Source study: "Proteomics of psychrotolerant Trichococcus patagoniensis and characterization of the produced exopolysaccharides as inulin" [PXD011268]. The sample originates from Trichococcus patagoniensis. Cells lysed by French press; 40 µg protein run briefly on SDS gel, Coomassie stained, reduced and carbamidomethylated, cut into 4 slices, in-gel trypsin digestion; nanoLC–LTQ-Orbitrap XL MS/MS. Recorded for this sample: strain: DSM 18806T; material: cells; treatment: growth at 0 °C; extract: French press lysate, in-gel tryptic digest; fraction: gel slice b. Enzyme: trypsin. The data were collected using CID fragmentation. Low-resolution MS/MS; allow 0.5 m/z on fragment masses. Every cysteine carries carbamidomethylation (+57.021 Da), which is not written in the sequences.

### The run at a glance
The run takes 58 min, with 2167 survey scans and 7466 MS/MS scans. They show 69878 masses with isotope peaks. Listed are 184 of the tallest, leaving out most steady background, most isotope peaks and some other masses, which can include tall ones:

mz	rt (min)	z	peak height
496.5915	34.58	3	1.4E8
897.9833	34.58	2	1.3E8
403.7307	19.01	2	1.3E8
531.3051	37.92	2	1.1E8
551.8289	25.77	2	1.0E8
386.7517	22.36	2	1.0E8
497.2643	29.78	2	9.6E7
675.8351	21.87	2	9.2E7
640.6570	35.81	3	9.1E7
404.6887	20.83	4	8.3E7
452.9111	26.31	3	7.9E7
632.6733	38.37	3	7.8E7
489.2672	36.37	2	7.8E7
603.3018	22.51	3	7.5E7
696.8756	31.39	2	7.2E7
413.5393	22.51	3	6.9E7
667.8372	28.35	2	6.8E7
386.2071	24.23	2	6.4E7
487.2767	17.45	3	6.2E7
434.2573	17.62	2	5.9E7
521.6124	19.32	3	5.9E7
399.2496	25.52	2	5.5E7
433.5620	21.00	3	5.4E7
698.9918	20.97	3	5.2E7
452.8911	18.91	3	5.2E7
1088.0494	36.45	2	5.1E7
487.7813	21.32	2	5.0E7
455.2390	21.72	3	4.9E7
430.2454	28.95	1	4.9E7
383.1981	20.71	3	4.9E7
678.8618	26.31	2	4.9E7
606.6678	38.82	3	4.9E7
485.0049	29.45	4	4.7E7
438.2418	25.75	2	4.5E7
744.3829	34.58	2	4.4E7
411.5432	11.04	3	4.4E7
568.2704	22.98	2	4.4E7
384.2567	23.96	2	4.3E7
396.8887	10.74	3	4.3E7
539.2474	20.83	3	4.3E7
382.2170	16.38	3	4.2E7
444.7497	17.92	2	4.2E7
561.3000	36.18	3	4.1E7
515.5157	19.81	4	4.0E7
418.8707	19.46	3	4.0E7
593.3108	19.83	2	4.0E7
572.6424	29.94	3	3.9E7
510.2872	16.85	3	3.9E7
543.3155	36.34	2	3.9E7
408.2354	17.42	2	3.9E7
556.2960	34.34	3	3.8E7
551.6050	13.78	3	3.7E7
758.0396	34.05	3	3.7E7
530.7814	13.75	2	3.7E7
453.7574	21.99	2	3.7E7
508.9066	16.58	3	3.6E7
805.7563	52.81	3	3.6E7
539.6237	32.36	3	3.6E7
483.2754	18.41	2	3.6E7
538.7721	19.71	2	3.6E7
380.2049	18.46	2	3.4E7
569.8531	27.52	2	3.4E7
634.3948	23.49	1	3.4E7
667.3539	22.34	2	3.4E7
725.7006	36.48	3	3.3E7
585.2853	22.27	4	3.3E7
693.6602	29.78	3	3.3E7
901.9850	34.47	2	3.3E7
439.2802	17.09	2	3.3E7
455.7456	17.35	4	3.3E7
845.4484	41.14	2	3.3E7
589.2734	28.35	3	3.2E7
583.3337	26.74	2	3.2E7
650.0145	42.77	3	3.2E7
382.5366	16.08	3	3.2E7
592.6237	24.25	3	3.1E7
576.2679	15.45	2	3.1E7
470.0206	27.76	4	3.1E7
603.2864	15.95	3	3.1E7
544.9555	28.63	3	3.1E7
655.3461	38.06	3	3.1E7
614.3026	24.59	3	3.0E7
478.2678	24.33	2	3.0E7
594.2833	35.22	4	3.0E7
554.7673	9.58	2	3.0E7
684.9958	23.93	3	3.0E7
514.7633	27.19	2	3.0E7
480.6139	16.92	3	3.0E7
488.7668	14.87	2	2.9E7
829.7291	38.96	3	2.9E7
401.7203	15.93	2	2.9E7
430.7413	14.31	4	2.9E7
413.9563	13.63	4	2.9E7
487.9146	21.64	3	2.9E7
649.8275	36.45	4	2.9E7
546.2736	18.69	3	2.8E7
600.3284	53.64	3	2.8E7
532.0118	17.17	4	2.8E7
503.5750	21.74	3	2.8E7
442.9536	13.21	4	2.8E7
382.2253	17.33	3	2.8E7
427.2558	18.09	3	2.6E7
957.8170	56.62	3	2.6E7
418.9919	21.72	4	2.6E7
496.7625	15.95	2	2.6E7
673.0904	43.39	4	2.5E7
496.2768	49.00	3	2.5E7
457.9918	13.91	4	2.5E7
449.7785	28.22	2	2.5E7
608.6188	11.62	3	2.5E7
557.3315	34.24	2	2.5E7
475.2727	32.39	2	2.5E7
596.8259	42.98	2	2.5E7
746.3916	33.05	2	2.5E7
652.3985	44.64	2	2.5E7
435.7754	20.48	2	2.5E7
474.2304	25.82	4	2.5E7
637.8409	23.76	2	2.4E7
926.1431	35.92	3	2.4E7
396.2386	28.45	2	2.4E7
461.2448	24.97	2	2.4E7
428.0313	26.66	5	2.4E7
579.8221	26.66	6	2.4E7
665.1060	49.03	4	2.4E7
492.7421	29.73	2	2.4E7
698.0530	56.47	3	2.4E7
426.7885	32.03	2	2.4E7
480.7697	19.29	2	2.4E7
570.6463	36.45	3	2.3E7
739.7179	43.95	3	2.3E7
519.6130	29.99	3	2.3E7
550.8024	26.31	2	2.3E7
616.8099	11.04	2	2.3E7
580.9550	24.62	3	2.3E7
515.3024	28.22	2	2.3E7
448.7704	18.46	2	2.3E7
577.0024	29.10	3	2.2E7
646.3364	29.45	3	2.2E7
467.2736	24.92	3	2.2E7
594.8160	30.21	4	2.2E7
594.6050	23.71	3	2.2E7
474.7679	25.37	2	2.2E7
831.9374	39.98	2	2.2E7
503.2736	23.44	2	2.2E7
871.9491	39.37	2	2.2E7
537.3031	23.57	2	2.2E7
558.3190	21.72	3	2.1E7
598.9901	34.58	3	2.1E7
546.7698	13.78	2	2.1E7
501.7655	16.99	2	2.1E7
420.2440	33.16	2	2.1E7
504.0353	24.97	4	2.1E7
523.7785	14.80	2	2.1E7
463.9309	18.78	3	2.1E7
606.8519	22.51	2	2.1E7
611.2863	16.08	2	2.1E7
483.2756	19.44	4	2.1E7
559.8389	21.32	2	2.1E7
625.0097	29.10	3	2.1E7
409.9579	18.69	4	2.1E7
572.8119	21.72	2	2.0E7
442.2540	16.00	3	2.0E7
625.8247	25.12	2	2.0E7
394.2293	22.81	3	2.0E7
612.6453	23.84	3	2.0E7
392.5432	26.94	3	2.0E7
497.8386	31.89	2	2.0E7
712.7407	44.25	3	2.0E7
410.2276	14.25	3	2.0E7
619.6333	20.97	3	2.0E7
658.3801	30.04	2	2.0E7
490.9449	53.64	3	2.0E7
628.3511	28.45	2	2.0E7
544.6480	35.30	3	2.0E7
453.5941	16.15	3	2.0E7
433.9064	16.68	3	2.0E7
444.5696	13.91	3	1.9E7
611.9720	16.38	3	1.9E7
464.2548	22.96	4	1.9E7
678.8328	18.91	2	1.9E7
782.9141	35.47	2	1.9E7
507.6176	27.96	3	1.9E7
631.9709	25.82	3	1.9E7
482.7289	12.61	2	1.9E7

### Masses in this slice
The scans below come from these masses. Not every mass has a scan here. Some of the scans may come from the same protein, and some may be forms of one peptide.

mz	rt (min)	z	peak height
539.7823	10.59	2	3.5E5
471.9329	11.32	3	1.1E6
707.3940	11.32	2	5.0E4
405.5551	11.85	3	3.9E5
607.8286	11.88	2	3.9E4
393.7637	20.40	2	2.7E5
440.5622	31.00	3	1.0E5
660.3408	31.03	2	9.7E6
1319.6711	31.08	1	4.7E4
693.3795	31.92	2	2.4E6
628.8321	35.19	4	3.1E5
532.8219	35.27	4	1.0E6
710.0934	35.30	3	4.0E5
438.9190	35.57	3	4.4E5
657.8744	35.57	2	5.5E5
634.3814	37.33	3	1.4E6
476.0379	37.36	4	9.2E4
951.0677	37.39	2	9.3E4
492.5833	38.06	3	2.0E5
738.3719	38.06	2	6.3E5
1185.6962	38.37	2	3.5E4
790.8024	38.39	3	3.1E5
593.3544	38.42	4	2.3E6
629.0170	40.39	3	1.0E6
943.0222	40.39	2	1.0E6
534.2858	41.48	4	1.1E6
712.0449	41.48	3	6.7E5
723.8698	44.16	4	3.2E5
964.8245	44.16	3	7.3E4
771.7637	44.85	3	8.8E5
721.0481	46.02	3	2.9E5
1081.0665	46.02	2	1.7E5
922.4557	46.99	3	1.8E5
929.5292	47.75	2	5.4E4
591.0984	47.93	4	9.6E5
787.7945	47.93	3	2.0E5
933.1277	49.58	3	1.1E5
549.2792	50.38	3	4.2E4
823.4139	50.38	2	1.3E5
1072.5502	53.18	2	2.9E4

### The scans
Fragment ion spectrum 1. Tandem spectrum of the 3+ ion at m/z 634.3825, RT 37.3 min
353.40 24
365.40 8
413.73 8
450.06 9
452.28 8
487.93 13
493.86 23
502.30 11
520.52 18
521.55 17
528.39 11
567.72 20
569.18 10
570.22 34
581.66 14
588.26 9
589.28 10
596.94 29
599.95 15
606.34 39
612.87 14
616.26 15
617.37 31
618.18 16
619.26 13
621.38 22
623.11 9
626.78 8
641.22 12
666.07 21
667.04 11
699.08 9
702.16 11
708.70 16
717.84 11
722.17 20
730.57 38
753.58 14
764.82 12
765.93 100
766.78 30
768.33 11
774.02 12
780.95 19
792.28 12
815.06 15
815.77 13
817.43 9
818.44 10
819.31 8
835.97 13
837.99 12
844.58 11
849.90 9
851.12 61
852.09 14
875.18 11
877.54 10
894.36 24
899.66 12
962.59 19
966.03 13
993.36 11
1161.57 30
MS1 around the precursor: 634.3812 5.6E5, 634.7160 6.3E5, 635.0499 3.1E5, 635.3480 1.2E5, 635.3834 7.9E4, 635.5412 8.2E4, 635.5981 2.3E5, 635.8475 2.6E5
What it could be:
1) ISAVAQAVPVGSILTPHLK (prob. 99%)
Protein: Bifunctional NAD(P)H-hydrate repair enzyme (nnrE, A0A2T5IPM2)
Fragment annotation: y11 at 1161.57, y11 2+ at 581.66, y14 2+ at 730.57, y15 2+ at 765.93, y16 2+ at 815.77, y17 2+ at 851.12, y18 2+ at 894.36, b6 at 570.22, b7 at 641.22, b11 at 993.36

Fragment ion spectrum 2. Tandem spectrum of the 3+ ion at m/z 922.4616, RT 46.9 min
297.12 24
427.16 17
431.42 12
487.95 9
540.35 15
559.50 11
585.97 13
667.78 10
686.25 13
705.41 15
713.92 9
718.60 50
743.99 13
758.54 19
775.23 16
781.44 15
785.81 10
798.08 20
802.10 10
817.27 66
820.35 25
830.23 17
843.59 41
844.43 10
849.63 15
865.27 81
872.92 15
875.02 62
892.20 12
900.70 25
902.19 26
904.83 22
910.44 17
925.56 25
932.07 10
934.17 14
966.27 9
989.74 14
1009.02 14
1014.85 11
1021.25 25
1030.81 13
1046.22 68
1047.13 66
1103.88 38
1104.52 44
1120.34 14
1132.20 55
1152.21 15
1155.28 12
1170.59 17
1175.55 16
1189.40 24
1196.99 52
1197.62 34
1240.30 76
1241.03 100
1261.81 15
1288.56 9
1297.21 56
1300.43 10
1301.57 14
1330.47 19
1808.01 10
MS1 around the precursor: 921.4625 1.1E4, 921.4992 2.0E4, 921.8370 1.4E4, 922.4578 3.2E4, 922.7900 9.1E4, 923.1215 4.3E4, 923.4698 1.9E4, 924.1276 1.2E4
What it could be:
1) TALSWDNQTDFRPLVEADEVIM[Oxidation]AK (prob. 99%)
Protein: Adenylosuccinate lyase (C8U37_11340, A0A2T5IIG7)
Fragment annotation: y8 at 892.20, y10 at 1120.34, y13 2+ at 743.99, y14 2+ at 817.27, y15 2+ at 875.02, y16 2+ at 925.56, y17 2+ at 989.74, y18 2+ at 1046.22, y19 2+ at 1104.52, y20 2+ at 1196.99, y21 2+ at 1241.03, y22 2+ at 1297.21, y22 3+ at 865.27, b10 at 1132.20, b12 2+ at 718.60, b15 2+ at 872.92, b18 2+ at 1030.81, b5 or y5-H2O at 559.50

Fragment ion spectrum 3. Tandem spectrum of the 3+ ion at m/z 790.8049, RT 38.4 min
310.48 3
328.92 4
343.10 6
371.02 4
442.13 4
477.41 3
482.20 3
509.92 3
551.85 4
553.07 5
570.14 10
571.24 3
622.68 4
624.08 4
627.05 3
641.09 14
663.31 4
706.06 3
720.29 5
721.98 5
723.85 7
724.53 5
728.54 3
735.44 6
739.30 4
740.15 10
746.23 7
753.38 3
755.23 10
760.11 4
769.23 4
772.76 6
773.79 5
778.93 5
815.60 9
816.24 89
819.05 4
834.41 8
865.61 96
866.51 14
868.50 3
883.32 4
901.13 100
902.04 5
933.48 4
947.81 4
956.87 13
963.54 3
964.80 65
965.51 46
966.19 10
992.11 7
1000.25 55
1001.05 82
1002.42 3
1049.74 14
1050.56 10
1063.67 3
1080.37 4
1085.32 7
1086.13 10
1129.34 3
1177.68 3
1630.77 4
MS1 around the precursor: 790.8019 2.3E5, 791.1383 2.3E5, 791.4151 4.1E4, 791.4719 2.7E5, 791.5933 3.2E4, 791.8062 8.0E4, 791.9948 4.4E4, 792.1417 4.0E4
Compared with scan 1, this peptide measures about 469.27 Da heavier. Shared peaks include scan 1's b6 and b7. Moved by the same mass, divided by the ion's charge: scan 1's y11 to 1630.77 (y15 here), y11 2+ to 816.24 (y15 2+ here), y14 2+ to 964.80 (y18 2+ here), y15 2+ to 1001.05 (y19 2+ here), y17 2+ to 1086.13 (y21 2+ here).
What it could be:
1) ISAVAQAVPVGSILTPHLKELAR (prob. 99%)
Protein: Bifunctional NAD(P)H-hydrate repair enzyme (nnrE, A0A2T5IPM2)
Fragment annotation: y8 at 963.54, y8 2+ at 482.20, y10 at 1177.68, y15 at 1630.77, y15 2+ at 816.24, y16 2+ at 865.61, y17 2+ at 901.13, y18 2+ at 964.80, y19 2+ at 1001.05, y20 2+ at 1049.74, y21 2+ at 1086.13, b4 at 371.02, b5 at 442.13, b6 at 570.14, b7 at 641.09, b8 at 740.15, b12 at 1080.37, b6-NH3 at 553.07, b7-NH3 at 624.08, a4 at 343.10, b6 13C at 571.24

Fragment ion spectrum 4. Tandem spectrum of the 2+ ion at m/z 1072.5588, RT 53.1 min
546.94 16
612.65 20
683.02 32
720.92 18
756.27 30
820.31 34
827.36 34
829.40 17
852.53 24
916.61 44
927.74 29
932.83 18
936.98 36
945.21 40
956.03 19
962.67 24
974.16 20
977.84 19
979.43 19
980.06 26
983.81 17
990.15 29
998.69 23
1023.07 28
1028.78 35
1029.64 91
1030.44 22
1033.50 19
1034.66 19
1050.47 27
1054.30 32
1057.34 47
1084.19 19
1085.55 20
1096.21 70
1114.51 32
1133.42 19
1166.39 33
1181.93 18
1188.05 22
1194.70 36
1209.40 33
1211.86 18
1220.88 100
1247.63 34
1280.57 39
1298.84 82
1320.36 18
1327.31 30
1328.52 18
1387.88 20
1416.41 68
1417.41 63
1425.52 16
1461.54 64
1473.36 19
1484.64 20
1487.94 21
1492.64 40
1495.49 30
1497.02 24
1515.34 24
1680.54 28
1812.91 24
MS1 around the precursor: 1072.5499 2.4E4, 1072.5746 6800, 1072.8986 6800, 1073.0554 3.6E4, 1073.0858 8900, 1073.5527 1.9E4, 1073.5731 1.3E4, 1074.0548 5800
What it could be:
1) [Gln->pyro-Glu]-QLDFPVYALGTEANPVDIAK (prob. 90%)
Protein: Signal recognition particle protein (ffh, A0A2T5IAF9)
Fragment annotation: y7 at 756.27, y8 at 827.36, y10 at 1057.34, y11 at 1114.51, y13 at 1298.84, y14 at 1461.54, b6 at 683.02, b14-H2O at 1484.64, y16 2+ or b7-NH3 at 829.40

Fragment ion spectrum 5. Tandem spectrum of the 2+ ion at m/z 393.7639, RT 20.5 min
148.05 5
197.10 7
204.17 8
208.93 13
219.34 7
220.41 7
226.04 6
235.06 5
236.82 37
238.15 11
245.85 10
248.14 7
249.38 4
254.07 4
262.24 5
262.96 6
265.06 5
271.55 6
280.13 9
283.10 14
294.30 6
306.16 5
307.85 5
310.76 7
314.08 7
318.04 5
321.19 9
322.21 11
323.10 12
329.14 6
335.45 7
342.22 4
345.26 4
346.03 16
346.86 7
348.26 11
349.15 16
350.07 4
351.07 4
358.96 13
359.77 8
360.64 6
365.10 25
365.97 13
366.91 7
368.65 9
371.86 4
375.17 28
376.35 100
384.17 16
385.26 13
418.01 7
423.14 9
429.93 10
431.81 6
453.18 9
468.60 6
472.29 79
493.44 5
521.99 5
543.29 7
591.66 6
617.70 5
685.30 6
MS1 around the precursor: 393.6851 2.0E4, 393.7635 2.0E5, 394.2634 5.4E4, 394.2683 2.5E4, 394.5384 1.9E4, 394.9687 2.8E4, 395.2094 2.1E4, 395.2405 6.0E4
What it could be: unassigned

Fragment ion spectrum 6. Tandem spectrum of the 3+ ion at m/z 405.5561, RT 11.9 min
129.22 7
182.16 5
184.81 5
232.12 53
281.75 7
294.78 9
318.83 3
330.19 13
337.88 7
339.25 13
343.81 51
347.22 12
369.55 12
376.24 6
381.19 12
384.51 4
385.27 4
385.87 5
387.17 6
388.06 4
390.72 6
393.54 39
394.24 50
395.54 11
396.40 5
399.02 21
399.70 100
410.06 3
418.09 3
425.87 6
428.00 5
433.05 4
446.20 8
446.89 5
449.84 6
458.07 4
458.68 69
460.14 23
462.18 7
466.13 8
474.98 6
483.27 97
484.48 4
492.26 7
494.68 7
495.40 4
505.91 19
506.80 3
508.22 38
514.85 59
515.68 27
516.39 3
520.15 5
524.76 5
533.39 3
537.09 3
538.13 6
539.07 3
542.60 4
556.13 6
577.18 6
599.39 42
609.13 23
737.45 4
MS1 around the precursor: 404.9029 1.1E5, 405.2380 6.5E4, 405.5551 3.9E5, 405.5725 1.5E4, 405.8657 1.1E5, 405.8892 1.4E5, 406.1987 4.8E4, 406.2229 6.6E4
What it could be:
1) QAVEQAKLDGR (prob. 99%)
Protein: Signal recognition particle protein (ffh, A0A2T5IAF9)
Fragment annotation: y2 at 232.12, y3 at 347.22, y4 at 460.14, y5 2+ at 294.78, y7 2+ at 394.24, y8 2+ at 458.68, y9 2+ at 508.22, y9 3+ at 339.25, b5 at 556.13, b9 2+ at 492.26, b9-H2O 2+ at 483.27, y6 2+ or y3-NH3 at 330.19, b7-H2O 2+ or b7-NH3 2+ at 369.55, precursor-H2O 3+ at 399.70

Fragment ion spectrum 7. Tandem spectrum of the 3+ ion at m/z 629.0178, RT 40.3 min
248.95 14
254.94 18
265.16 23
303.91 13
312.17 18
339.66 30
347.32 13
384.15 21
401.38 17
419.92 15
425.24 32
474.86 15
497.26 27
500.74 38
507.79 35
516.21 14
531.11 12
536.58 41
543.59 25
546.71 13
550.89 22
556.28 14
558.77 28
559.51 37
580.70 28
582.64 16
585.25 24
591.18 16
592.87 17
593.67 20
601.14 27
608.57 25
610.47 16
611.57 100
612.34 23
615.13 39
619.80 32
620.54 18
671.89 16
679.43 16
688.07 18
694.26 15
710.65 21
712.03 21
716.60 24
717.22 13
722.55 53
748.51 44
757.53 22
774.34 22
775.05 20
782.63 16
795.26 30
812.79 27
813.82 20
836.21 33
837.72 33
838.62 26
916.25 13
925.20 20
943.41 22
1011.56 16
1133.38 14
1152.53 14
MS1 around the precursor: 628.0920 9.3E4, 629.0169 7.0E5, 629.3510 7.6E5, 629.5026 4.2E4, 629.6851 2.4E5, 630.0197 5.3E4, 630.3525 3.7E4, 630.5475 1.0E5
What it could be:
1) ALGSDVLESLSPTQQVIK (prob. 90%)
Protein: Signal recognition particle protein (ffh, A0A2T5IAF9)
Fragment annotation: y6 at 716.60, y9 2+ at 507.79, y10 2+ at 550.89, y12 2+ at 671.89, b6 at 543.59

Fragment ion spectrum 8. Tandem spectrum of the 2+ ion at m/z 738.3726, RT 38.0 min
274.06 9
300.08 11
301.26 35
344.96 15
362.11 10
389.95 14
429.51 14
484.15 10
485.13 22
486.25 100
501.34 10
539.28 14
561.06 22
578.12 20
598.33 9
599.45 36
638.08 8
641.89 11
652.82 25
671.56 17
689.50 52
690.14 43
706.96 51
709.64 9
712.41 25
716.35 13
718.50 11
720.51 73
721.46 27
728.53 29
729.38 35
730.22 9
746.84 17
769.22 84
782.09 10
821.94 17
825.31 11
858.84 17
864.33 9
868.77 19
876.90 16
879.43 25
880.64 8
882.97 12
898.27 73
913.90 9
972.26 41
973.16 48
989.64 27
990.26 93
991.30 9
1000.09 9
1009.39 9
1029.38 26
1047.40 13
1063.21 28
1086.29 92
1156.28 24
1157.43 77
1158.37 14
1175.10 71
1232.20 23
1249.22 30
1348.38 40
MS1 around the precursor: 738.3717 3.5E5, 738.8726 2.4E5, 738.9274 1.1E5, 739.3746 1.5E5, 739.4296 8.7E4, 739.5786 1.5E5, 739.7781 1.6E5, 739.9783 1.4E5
What it could be:
1) GNFAGMEGLLGQGPK (prob. 99%)
Protein: Signal recognition particle protein (ffh, A0A2T5IAF9)
Fragment annotation: y3 at 301.26, y5 at 486.25, y6 at 599.45, y7 at 712.41, y8 at 769.22, y9 at 898.27, y10 at 1029.38, y11 at 1086.29, y12 at 1157.43, y13 2+ at 652.82, y14 2+ at 709.64, b4 at 389.95, b6 at 578.12, b7 at 706.96, b10 at 990.26, b11 at 1047.40, b13 at 1232.20, b6-NH3 at 561.06, b10-H2O at 972.26, a4 at 362.11, precursor-H2O 2+ at 729.38, b10 13C at 991.30

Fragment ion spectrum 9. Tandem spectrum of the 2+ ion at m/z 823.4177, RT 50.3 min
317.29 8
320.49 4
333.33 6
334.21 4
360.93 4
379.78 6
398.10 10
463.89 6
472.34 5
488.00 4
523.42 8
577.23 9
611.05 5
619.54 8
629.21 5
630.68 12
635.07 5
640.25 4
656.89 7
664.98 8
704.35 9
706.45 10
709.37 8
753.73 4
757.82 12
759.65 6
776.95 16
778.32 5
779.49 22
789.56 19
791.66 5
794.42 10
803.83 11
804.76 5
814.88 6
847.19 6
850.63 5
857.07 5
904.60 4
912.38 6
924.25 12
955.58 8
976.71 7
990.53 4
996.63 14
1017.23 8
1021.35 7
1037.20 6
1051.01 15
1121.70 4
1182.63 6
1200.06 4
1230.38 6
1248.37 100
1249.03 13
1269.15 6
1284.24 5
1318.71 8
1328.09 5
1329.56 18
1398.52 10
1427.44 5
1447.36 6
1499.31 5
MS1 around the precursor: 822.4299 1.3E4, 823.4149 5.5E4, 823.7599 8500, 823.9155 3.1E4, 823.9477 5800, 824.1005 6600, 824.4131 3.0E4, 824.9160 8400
What it could be:
1) M[Oxidation]SYPNLFSIISETK (prob. 99%)
Protein: ATP synthase subunit alpha (atpA, A0A2T5IN56)
Fragment annotation: y5 at 577.23, y8 at 924.25, y11 at 1248.37, y12 2+ at 706.45, b3 at 398.10, b10 at 1182.63, b12 at 1398.52, b6-H2O at 704.35

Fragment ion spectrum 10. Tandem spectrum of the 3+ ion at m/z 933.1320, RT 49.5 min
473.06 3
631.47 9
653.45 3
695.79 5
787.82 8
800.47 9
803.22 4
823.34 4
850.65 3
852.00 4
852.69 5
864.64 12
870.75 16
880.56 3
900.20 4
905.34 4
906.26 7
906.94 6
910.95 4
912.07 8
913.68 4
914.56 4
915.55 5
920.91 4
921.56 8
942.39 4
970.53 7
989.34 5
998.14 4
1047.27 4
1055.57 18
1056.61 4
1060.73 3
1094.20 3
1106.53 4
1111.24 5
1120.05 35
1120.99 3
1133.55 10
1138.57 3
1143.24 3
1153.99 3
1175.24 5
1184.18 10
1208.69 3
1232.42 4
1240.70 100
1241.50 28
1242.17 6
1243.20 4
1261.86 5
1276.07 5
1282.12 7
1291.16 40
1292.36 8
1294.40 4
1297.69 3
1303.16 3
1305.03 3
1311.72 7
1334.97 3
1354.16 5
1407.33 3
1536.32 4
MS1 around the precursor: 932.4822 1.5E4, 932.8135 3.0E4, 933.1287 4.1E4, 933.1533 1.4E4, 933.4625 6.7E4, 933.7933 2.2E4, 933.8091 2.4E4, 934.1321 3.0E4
What it could be:
1) TSQNQEDQYEALEKYGIDLVQAVR (prob. 99%)
Protein: Chaperone protein ClpB (clpB, A0A2T5IAE4)
Fragment annotation: y7 at 800.47, y8 at 913.68, y9 at 970.53, y10 at 1133.55, y11 at 1261.86, y11 2+ at 631.47, y14 2+ at 787.82, y15 2+ at 852.69, y17 2+ at 998.14, y18 2+ at 1055.57, y19 2+ at 1120.05, y20 2+ at 1184.18, y21 2+ at 1240.70, y22 3+ at 870.75, b7 at 803.22, b11 at 1294.40, y22-H2O 3+ at 864.64

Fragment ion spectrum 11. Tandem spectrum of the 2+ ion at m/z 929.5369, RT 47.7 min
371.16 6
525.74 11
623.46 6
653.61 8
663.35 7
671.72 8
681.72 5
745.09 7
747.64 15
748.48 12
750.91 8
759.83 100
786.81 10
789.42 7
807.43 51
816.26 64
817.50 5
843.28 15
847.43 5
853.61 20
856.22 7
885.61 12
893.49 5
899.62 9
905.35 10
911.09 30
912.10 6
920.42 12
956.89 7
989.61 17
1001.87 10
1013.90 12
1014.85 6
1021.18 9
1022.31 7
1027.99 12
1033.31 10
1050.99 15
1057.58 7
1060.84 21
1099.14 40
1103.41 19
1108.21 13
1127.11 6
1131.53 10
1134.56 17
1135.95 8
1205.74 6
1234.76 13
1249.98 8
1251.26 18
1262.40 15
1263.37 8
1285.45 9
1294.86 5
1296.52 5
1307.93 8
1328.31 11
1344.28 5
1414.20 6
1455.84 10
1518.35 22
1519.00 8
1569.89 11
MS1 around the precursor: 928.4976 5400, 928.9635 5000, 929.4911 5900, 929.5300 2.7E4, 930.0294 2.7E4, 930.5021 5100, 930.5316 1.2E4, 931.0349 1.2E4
What it could be:
1) IILPDATTLLNYQLNR (prob. 99%)
Protein: Adenylosuccinate lyase (C8U37_11340, A0A2T5IIG7)
Fragment annotation: y6 at 807.43, y9 at 1134.56, y13 2+ at 759.83, y14 2+ at 816.26, b6 at 623.46, b14 at 1569.89, y6-H2O at 789.42

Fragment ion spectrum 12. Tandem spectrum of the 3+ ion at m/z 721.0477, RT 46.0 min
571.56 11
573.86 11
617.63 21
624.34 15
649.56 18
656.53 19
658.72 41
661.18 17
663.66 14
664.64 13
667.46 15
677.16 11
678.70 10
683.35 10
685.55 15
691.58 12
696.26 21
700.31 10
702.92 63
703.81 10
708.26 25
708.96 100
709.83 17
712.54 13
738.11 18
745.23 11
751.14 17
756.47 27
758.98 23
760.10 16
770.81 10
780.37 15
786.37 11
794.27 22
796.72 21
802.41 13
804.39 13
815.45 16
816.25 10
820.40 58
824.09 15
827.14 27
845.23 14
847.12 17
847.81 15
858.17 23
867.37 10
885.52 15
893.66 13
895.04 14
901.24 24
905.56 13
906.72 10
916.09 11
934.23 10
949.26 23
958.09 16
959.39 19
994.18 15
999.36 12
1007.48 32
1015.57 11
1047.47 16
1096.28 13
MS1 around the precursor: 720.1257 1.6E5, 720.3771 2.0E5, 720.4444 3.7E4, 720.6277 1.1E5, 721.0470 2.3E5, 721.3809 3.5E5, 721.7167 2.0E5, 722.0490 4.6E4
What it could be:
1) QLDFPVYALGTEANPVDIAK (prob. 90%)
Protein: Signal recognition particle protein (ffh, A0A2T5IAF9)
Fragment annotation: y7 at 756.47, b6 at 700.31, b9 at 1047.47, b17 2+ at 916.09, y16-H2O 2+ at 820.40, b12-H2O 2+ at 658.72

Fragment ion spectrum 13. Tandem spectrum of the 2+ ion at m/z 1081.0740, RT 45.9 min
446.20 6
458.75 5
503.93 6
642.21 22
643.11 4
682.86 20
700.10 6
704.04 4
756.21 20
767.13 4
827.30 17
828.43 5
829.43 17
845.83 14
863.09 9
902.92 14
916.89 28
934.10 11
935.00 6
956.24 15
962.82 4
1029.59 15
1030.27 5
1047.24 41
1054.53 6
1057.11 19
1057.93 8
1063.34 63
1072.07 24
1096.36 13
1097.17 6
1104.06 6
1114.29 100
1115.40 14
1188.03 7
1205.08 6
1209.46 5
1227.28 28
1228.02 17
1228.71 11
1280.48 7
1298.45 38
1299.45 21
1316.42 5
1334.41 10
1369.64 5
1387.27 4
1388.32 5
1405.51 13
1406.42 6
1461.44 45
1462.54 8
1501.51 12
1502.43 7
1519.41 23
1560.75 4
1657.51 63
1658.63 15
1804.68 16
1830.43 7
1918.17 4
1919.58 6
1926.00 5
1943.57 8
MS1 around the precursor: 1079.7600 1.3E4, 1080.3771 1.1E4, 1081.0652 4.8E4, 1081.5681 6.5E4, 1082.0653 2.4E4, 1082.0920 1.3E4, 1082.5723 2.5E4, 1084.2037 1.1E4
Same neutral mass as scan 12, at another charge and at about the same time. Recurring here: that scan's b6, b9 and y7.
What it could be:
1) QLDFPVYALGTEANPVDIAK (prob. 99%)
Protein: Signal recognition particle protein (ffh, A0A2T5IAF9)
Fragment annotation: y4 at 446.20, y6 at 642.21, y7 at 756.21, y8 at 827.30, y9 at 956.24, y10 at 1057.11, y11 at 1114.29, y12 at 1227.28, y13 at 1298.45, y14 at 1461.44, y15 at 1560.75, y16 at 1657.51, y16 2+ at 829.43, y17 at 1804.68, y17 2+ at 902.92, y18 at 1919.58, b4 at 503.93, b6 at 700.10, b7 at 863.09, b8 at 934.10, b9 at 1047.24, b12 at 1334.41, b13 at 1405.51, b14 at 1519.41, b17 at 1830.43, b18 at 1943.57, y11-H2O at 1096.36, y12-H2O at 1209.46, y13-H2O at 1280.48, b9-NH3 at 1030.27, b12-H2O at 1316.42, b13-H2O at 1387.27, b13-NH3 at 1388.32, b14-H2O at 1501.51, precursor-H2O 2+ at 1072.07, y6 13C at 643.11, y8 13C at 828.43, b8 13C at 935.00, y10 13C at 1057.93, y11-H2O 13C at 1097.17, y11 13C at 1115.40, y13 13C at 1299.45, b13 13C at 1406.42, y14 13C at 1462.54, y16 13C at 1658.63

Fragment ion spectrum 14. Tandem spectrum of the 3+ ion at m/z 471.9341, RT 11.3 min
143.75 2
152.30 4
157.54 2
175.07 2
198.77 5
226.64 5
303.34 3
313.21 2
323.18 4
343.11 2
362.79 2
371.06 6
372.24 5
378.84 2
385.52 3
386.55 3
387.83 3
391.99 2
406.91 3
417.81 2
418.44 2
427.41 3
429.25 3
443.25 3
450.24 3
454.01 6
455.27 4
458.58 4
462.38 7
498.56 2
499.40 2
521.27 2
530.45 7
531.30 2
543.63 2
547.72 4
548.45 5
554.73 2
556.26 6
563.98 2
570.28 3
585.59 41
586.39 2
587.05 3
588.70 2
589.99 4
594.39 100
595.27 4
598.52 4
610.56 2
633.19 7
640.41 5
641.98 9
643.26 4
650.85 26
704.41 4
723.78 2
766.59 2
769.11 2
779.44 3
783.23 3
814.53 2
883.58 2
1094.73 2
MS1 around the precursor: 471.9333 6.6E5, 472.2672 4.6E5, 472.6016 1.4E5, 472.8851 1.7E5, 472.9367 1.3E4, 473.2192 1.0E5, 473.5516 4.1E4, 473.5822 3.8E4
What it could be:
1) LIQREENLDRK (prob. 99%)
Protein: Ribonuclease Y (rny, A0A2T5ILG4)
Fragment annotation: y2 at 303.34, y3 at 418.44, y5 2+ at 323.18, y6 2+ at 387.83, y8 2+ at 530.45, y9 2+ at 594.39, y10 2+ at 650.85, b5 at 640.41, b9 2+ at 556.26, y9-H2O 2+ at 585.59, y10-H2O 2+ at 641.98

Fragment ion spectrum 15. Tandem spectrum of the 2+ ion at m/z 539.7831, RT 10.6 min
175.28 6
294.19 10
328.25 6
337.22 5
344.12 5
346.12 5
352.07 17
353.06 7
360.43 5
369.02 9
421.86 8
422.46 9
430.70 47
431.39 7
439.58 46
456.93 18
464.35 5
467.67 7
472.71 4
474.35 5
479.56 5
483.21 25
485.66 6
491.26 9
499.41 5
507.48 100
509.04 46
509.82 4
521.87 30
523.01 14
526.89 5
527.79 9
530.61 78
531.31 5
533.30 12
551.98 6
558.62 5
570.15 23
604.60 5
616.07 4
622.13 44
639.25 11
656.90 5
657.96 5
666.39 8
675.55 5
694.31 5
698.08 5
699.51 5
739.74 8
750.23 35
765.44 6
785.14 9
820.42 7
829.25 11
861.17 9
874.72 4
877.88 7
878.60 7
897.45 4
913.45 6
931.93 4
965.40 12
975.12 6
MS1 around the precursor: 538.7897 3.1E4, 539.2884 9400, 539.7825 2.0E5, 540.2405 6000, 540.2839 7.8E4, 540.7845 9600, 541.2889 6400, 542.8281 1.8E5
What it could be:
1) ISQQLSQM[Oxidation]K (prob. 99%)
Protein: Large ribosomal subunit protein bL35 (rpmI, A0A2T5IR04)
Fragment annotation: y2 at 294.19, y3 at 421.86, y4 at 509.04, y5 at 622.13, y6 at 750.23, y7 2+ at 439.58, y8 at 965.40, y8 2+ at 483.21, b4 at 456.93, b5 at 570.15, b7 at 785.14, y7-NH3 at 861.17, y7-H2O 2+ at 430.70, b6-H2O at 639.25, precursor-H2O 2+ at 530.61

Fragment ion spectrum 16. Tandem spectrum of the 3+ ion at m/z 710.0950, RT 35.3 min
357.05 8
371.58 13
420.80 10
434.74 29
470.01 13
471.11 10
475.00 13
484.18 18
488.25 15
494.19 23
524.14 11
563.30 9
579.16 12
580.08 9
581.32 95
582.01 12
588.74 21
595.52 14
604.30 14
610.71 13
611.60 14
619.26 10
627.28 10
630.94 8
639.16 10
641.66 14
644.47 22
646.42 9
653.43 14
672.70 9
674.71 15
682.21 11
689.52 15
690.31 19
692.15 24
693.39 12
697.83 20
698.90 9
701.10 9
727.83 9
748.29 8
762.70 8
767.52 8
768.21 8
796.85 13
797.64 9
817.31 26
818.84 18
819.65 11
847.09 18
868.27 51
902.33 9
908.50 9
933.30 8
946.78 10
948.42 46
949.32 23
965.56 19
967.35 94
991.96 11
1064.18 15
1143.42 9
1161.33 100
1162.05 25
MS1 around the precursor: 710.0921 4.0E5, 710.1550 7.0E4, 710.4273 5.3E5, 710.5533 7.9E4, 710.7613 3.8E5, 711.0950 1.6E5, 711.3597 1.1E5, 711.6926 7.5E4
Compared with scan 1, the neutral mass is about 227.14 Da heavier. Shared peaks include that scan's y11 and y11 2+. Shifted by that mass: that scan's b7 to 868.27 (b9 here).
What it could be:
1) ARISAVAQAVPVGSILTPHLK (prob. 90%)
Protein: Bifunctional NAD(P)H-hydrate repair enzyme (nnrE, A0A2T5IPM2)
Fragment annotation: y4 at 494.19, y8 at 908.50, y9 at 965.56, y11 at 1161.33, y11 2+ at 581.32, y12 2+ at 630.94, b9 at 868.27, b9 2+ at 434.74, b10 at 967.35, b10 2+ at 484.18, b13 2+ at 610.71, b16 2+ at 767.52, y9-NH3 at 948.42, y9-NH3 13C at 949.32

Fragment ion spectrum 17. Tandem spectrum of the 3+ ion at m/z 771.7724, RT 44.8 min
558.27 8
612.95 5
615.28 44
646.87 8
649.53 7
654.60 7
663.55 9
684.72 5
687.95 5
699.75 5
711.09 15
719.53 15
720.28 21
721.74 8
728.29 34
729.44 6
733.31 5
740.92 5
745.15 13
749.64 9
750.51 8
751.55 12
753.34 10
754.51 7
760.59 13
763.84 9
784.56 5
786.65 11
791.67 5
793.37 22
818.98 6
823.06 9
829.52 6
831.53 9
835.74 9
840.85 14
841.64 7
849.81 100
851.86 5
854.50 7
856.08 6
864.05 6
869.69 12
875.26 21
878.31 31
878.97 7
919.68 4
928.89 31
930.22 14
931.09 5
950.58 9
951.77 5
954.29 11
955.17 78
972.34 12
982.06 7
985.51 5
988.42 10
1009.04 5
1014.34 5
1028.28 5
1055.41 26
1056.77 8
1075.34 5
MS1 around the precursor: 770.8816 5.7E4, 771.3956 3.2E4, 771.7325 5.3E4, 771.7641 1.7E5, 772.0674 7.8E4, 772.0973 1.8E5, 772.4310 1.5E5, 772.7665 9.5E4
What it could be:
1) AGLQSPNRPIGSFLFLGPTGVGK (prob. 90%)
Protein: Chaperone protein ClpB (clpB, A0A2T5IAE4)
Fragment annotation: y6 at 558.27, y7 at 615.28, y8 at 728.29, y9 at 875.26, y10 at 988.42, y18 2+ at 928.89, y19 2+ at 972.34, b13 2+ at 663.55, b14 2+ at 720.28, b15 2+ at 793.37, b16 2+ at 849.81, b17 2+ at 878.31, b21 2+ at 1055.41, b16-H2O 2+ at 840.85, y8 13C at 729.44

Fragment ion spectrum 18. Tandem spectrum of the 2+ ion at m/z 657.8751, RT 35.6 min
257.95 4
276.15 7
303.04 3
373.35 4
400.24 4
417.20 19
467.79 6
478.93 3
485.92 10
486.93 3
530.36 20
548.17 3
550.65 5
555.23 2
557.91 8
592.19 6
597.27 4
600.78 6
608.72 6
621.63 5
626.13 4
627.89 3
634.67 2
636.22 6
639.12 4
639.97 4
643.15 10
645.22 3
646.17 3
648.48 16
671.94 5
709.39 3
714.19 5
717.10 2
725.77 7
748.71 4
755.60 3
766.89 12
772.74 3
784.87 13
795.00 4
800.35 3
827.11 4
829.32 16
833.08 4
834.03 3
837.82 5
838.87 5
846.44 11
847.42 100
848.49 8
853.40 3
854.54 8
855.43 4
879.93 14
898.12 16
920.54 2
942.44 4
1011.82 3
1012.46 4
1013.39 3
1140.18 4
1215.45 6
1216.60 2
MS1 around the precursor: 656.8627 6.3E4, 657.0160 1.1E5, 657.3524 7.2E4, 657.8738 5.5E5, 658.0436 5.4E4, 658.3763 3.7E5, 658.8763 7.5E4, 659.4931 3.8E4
What it could be:
1) TSIAIDAIINQR (prob. 99%)
Protein: ATP synthase subunit alpha (atpA, A0A2T5IN56)
Fragment annotation: y2 at 303.04, y3 at 417.20, y4 at 530.36, y5 at 643.15, y6 at 714.19, y7 at 829.32, y8 at 942.44, b5 at 485.92, b9 at 898.12, b10 at 1012.46, y5-NH3 at 626.13, precursor-H2O 2+ at 648.48, b5 13C at 486.93

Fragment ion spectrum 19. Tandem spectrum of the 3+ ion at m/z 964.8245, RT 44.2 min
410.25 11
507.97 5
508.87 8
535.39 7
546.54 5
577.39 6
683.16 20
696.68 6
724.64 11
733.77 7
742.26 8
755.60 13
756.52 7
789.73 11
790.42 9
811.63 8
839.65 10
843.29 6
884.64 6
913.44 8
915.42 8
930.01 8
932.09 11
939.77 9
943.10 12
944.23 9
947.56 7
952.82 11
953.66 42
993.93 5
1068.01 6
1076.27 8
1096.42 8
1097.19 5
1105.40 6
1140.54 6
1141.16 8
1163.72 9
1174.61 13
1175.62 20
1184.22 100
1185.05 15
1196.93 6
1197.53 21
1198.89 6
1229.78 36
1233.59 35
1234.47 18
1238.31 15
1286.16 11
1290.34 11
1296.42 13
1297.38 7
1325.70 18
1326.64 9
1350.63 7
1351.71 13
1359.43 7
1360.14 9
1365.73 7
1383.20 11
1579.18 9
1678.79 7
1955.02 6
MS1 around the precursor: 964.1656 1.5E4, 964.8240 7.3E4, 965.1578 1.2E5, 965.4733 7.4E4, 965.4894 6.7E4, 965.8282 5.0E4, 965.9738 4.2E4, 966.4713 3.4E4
What it could be:
1) QNALVSEENRIQTLVEEQQHELER (prob. 99%)
Protein: Ribonuclease Y (rny, A0A2T5ILG4)
Fragment annotation: y5 at 683.16, y9 at 1197.53, y10 at 1296.42, y12 2+ at 755.60, y17 2+ at 1076.27, y18 2+ at 1140.54, y19 2+ at 1184.22, y20 2+ at 1233.59, y21 2+ at 1290.34, y22 2+ at 1325.70, b16 2+ at 913.44, b19 2+ at 1105.40, b21 2+ at 1238.31, b23 2+ at 1360.14, b4-NH3 at 410.25, b12-NH3 at 1365.73, b15-NH3 at 1678.79, b15-H2O 2+ at 839.65, b19-H2O 2+ at 1096.42, b21-H2O 2+ at 1229.78, b22-H2O 2+ at 1286.16, b23-H2O 2+ at 1350.63, a8 at 843.29, y19 3+ or b14-H2O 2+ at 789.73, y10 13C at 1297.38

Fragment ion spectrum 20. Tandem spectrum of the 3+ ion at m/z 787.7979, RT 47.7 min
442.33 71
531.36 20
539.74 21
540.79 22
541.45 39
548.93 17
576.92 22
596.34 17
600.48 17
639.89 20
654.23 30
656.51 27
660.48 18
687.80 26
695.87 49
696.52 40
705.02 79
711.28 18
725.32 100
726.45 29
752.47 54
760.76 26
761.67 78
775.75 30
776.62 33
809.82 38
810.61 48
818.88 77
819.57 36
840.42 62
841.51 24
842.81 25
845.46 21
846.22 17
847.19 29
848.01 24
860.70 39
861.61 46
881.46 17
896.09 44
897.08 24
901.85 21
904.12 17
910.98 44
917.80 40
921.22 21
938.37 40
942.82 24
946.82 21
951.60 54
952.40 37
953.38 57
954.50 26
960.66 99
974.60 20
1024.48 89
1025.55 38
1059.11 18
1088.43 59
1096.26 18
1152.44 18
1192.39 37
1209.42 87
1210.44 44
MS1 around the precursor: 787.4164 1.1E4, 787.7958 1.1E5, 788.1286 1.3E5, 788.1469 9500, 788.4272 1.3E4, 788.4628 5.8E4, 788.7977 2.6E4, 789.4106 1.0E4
What it could be:
1) QSVREPLQTGLKALDALVPIGR (prob. 99%)
Protein: ATP synthase subunit alpha (atpA, A0A2T5IN56)
Fragment annotation: y4 at 442.33, y5 at 541.45, y6 at 654.23, y7 at 725.32, y8 at 840.42, y9 at 953.38, y10 at 1024.48, y11 at 1152.44, y11 2+ at 576.92, y15 2+ at 776.62, y17 2+ at 881.46, b8 at 938.37, b10 at 1096.26, b10 2+ at 548.93, b11 at 1209.42, b13 2+ at 705.02, b14 2+ at 761.67, b15 2+ at 818.88, b17 2+ at 910.98, b18 2+ at 960.66, b11-H2O 2+ at 596.34, b12-H2O 2+ at 660.48, b16-H2O 2+ at 845.46, b17-H2O 2+ at 901.85, y7 13C at 726.45, y8 13C at 841.51, y9 13C at 954.50, y10 13C at 1025.55, b11 13C at 1210.44

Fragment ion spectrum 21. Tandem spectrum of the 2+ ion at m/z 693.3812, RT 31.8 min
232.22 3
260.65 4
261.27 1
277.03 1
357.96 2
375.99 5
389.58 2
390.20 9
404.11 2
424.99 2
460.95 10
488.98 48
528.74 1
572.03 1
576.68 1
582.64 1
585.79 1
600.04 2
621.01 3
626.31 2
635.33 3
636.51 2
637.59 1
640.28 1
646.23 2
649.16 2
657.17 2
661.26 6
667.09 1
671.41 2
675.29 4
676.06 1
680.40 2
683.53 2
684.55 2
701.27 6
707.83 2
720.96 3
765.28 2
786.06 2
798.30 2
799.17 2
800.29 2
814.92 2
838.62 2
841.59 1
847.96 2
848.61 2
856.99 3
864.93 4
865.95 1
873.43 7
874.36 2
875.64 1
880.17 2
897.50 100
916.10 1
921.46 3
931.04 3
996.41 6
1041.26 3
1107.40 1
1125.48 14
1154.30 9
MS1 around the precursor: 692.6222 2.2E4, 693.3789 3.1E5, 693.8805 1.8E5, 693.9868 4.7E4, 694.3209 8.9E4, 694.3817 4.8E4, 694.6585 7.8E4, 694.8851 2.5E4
What it could be:
1) IM[Oxidation]EVPVGDALIGR (prob. 99%)
Protein: ATP synthase subunit alpha (atpA, A0A2T5IN56)
Fragment annotation: y2 at 232.22, y7 at 701.27, y8 at 800.29, y9 at 897.50, y10 at 996.41, y11 at 1125.48, b3 at 390.20, b4 at 488.98, b10 at 1041.26, b11 at 1154.30, a4 at 460.95

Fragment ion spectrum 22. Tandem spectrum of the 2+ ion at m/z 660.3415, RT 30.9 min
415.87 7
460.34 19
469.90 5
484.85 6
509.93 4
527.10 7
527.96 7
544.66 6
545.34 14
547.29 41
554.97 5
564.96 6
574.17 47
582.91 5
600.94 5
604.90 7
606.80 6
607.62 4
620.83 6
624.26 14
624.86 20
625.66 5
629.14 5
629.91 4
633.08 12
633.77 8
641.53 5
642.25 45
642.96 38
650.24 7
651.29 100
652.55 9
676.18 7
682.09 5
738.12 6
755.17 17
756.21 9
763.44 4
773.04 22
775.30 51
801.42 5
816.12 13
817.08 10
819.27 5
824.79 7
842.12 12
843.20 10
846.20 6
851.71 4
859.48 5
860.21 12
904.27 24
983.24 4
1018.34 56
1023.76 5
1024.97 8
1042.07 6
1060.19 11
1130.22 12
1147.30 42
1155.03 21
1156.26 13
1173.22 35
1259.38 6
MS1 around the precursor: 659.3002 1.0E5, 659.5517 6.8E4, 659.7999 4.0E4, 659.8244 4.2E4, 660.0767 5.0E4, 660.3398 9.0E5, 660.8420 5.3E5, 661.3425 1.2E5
What it could be:
1) ATENEDLSSLIK (prob. 99%)
Protein: ATP synthase subunit alpha (atpA, A0A2T5IN56)
Fragment annotation: y4 at 460.34, y5 at 547.29, y7 at 775.30, y8 at 904.27, y9 at 1018.34, y10 at 1147.30, y10 2+ at 574.17, y11 2+ at 624.86, b4 at 415.87, b7 at 773.04, b8 at 860.21, b10 at 1060.19, b11 at 1173.22, b5-H2O at 527.10, b5-NH3 at 527.96, b7-H2O at 755.17, b8-H2O at 842.12, precursor-H2O 2+ at 651.29

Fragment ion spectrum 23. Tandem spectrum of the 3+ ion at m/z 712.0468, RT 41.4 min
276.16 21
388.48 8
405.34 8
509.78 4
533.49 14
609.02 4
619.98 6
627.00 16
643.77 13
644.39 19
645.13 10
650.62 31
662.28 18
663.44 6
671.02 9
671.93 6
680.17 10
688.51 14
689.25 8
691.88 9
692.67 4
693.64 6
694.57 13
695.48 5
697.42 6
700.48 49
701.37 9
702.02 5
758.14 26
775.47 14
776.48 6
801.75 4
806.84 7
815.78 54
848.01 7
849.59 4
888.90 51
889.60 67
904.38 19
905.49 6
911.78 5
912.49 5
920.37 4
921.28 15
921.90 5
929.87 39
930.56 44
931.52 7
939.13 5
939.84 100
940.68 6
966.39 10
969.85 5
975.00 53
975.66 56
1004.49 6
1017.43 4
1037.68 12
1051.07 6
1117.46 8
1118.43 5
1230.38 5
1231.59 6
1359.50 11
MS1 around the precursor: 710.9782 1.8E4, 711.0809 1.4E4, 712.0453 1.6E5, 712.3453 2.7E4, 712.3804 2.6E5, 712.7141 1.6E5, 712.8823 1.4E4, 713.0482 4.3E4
What it could be:
1) ANATFDIDRILEIEKETR (prob. 99%)
Protein: Adenylosuccinate lyase (C8U37_11340, A0A2T5IIG7)
Fragment annotation: y2 at 276.16, y3 at 405.34, y4 at 533.49, y5 at 662.28, y6 at 775.47, y6 2+ at 388.48, y7 at 904.38, y8 at 1017.43, y10 2+ at 643.77, y12 2+ at 758.14, y13 2+ at 815.78, y14 2+ at 888.90, y15 2+ at 939.84, y15 3+ at 627.00, y16 2+ at 975.00, y16 3+ at 650.62, y17 3+ at 688.51, b9 at 1004.49, b10 at 1117.46, b12 at 1359.50, b12 2+ at 680.17, b16 2+ at 929.87, y5 13C at 663.44, y6 13C at 776.48, y7 13C at 905.49, b10 13C at 1118.43

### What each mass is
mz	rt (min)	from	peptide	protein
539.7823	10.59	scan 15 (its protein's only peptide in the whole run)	ISQQLSQM[Oxidation]K	rpmI (rests on one peptide)
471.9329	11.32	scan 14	LIQREENLDRK	rny
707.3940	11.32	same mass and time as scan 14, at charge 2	LIQREENLDRK	rny
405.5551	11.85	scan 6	QAVEQAKLDGR	ffh
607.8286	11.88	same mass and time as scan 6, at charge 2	QAVEQAKLDGR	ffh
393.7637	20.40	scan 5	no label	-
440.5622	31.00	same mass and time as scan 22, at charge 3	ATENEDLSSLIK	atpA
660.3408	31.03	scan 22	ATENEDLSSLIK	atpA
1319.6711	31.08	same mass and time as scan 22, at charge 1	ATENEDLSSLIK	atpA
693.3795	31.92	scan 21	IM[Oxidation]EVPVGDALIGR	atpA
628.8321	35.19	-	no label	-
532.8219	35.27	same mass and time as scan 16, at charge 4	ARISAVAQAVPVGSILTPHLK	nnrE
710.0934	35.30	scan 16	ARISAVAQAVPVGSILTPHLK	nnrE
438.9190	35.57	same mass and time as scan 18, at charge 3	TSIAIDAIINQR	atpA
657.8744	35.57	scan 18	TSIAIDAIINQR	atpA
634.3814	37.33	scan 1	ISAVAQAVPVGSILTPHLK	nnrE
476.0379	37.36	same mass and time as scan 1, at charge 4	ISAVAQAVPVGSILTPHLK	nnrE
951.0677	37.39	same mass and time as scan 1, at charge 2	ISAVAQAVPVGSILTPHLK	nnrE
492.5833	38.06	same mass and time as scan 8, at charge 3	GNFAGMEGLLGQGPK	ffh
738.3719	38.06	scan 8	GNFAGMEGLLGQGPK	ffh
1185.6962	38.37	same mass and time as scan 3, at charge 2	ISAVAQAVPVGSILTPHLKELAR	nnrE
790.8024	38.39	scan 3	ISAVAQAVPVGSILTPHLKELAR	nnrE
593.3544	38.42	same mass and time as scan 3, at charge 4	ISAVAQAVPVGSILTPHLKELAR	nnrE
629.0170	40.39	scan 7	ALGSDVLESLSPTQQVIK	ffh
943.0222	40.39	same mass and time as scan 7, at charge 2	ALGSDVLESLSPTQQVIK	ffh
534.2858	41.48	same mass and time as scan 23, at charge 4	ANATFDIDRILEIEKETR	Adenylosuccinate lyase (A0A2T5IIG7)
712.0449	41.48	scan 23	ANATFDIDRILEIEKETR	Adenylosuccinate lyase (A0A2T5IIG7)
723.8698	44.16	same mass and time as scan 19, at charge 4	QNALVSEENRIQTLVEEQQHELER	rny
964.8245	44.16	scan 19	QNALVSEENRIQTLVEEQQHELER	rny
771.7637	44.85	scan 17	AGLQSPNRPIGSFLFLGPTGVGK	clpB
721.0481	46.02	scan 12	QLDFPVYALGTEANPVDIAK	ffh
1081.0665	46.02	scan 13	QLDFPVYALGTEANPVDIAK	ffh
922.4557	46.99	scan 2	TALSWDNQTDFRPLVEADEVIM[Oxidation]AK	Adenylosuccinate lyase (A0A2T5IIG7)
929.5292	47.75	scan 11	IILPDATTLLNYQLNR	Adenylosuccinate lyase (A0A2T5IIG7)
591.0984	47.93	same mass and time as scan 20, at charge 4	QSVREPLQTGLKALDALVPIGR	atpA
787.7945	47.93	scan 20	QSVREPLQTGLKALDALVPIGR	atpA
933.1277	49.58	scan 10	TSQNQEDQYEALEKYGIDLVQAVR	clpB
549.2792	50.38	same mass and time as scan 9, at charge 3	M[Oxidation]SYPNLFSIISETK	atpA
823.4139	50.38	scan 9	M[Oxidation]SYPNLFSIISETK	atpA
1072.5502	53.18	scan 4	[Gln->pyro-Glu]-QLDFPVYALGTEANPVDIAK	ffh

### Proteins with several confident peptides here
- Scans 1, 3 and 16: 3 peptides of Bifunctional NAD(P)H-hydrate repair enzyme (nnrE, A0A2T5IPM2). These scans cover residues 374-398 of its 515 residues.
- Scans 2, 11 and 23: 3 peptides of Adenylosuccinate lyase (C8U37_11340, A0A2T5IIG7). These scans cover residues 50-67, 311-326 and 379-402 of its 432 residues.
- Scans 4, 6, 7, 8, 12 and 13: 4 peptides of Signal recognition particle protein (ffh, A0A2T5IAF9). These scans cover residues 60-77, 155-185 and 433-447 of its 470 residues.
- Scans 9, 18, 20, 21 and 22: 5 peptides of ATP synthase subunit alpha (atpA, A0A2T5IN56). These scans cover residues 2-13, 94-106, 140-161, 176-187 and 466-479 of its 503 residues.
- Scans 10 and 17: 2 peptides of Chaperone protein ClpB (clpB, A0A2T5IAE4). These scans cover residues 152-175 and 595-617 of its 873 residues.
- Scans 14 and 19: 2 peptides of Ribonuclease Y (rny, A0A2T5ILG4). These scans cover residues 90-100 and 122-145 of its 519 residues.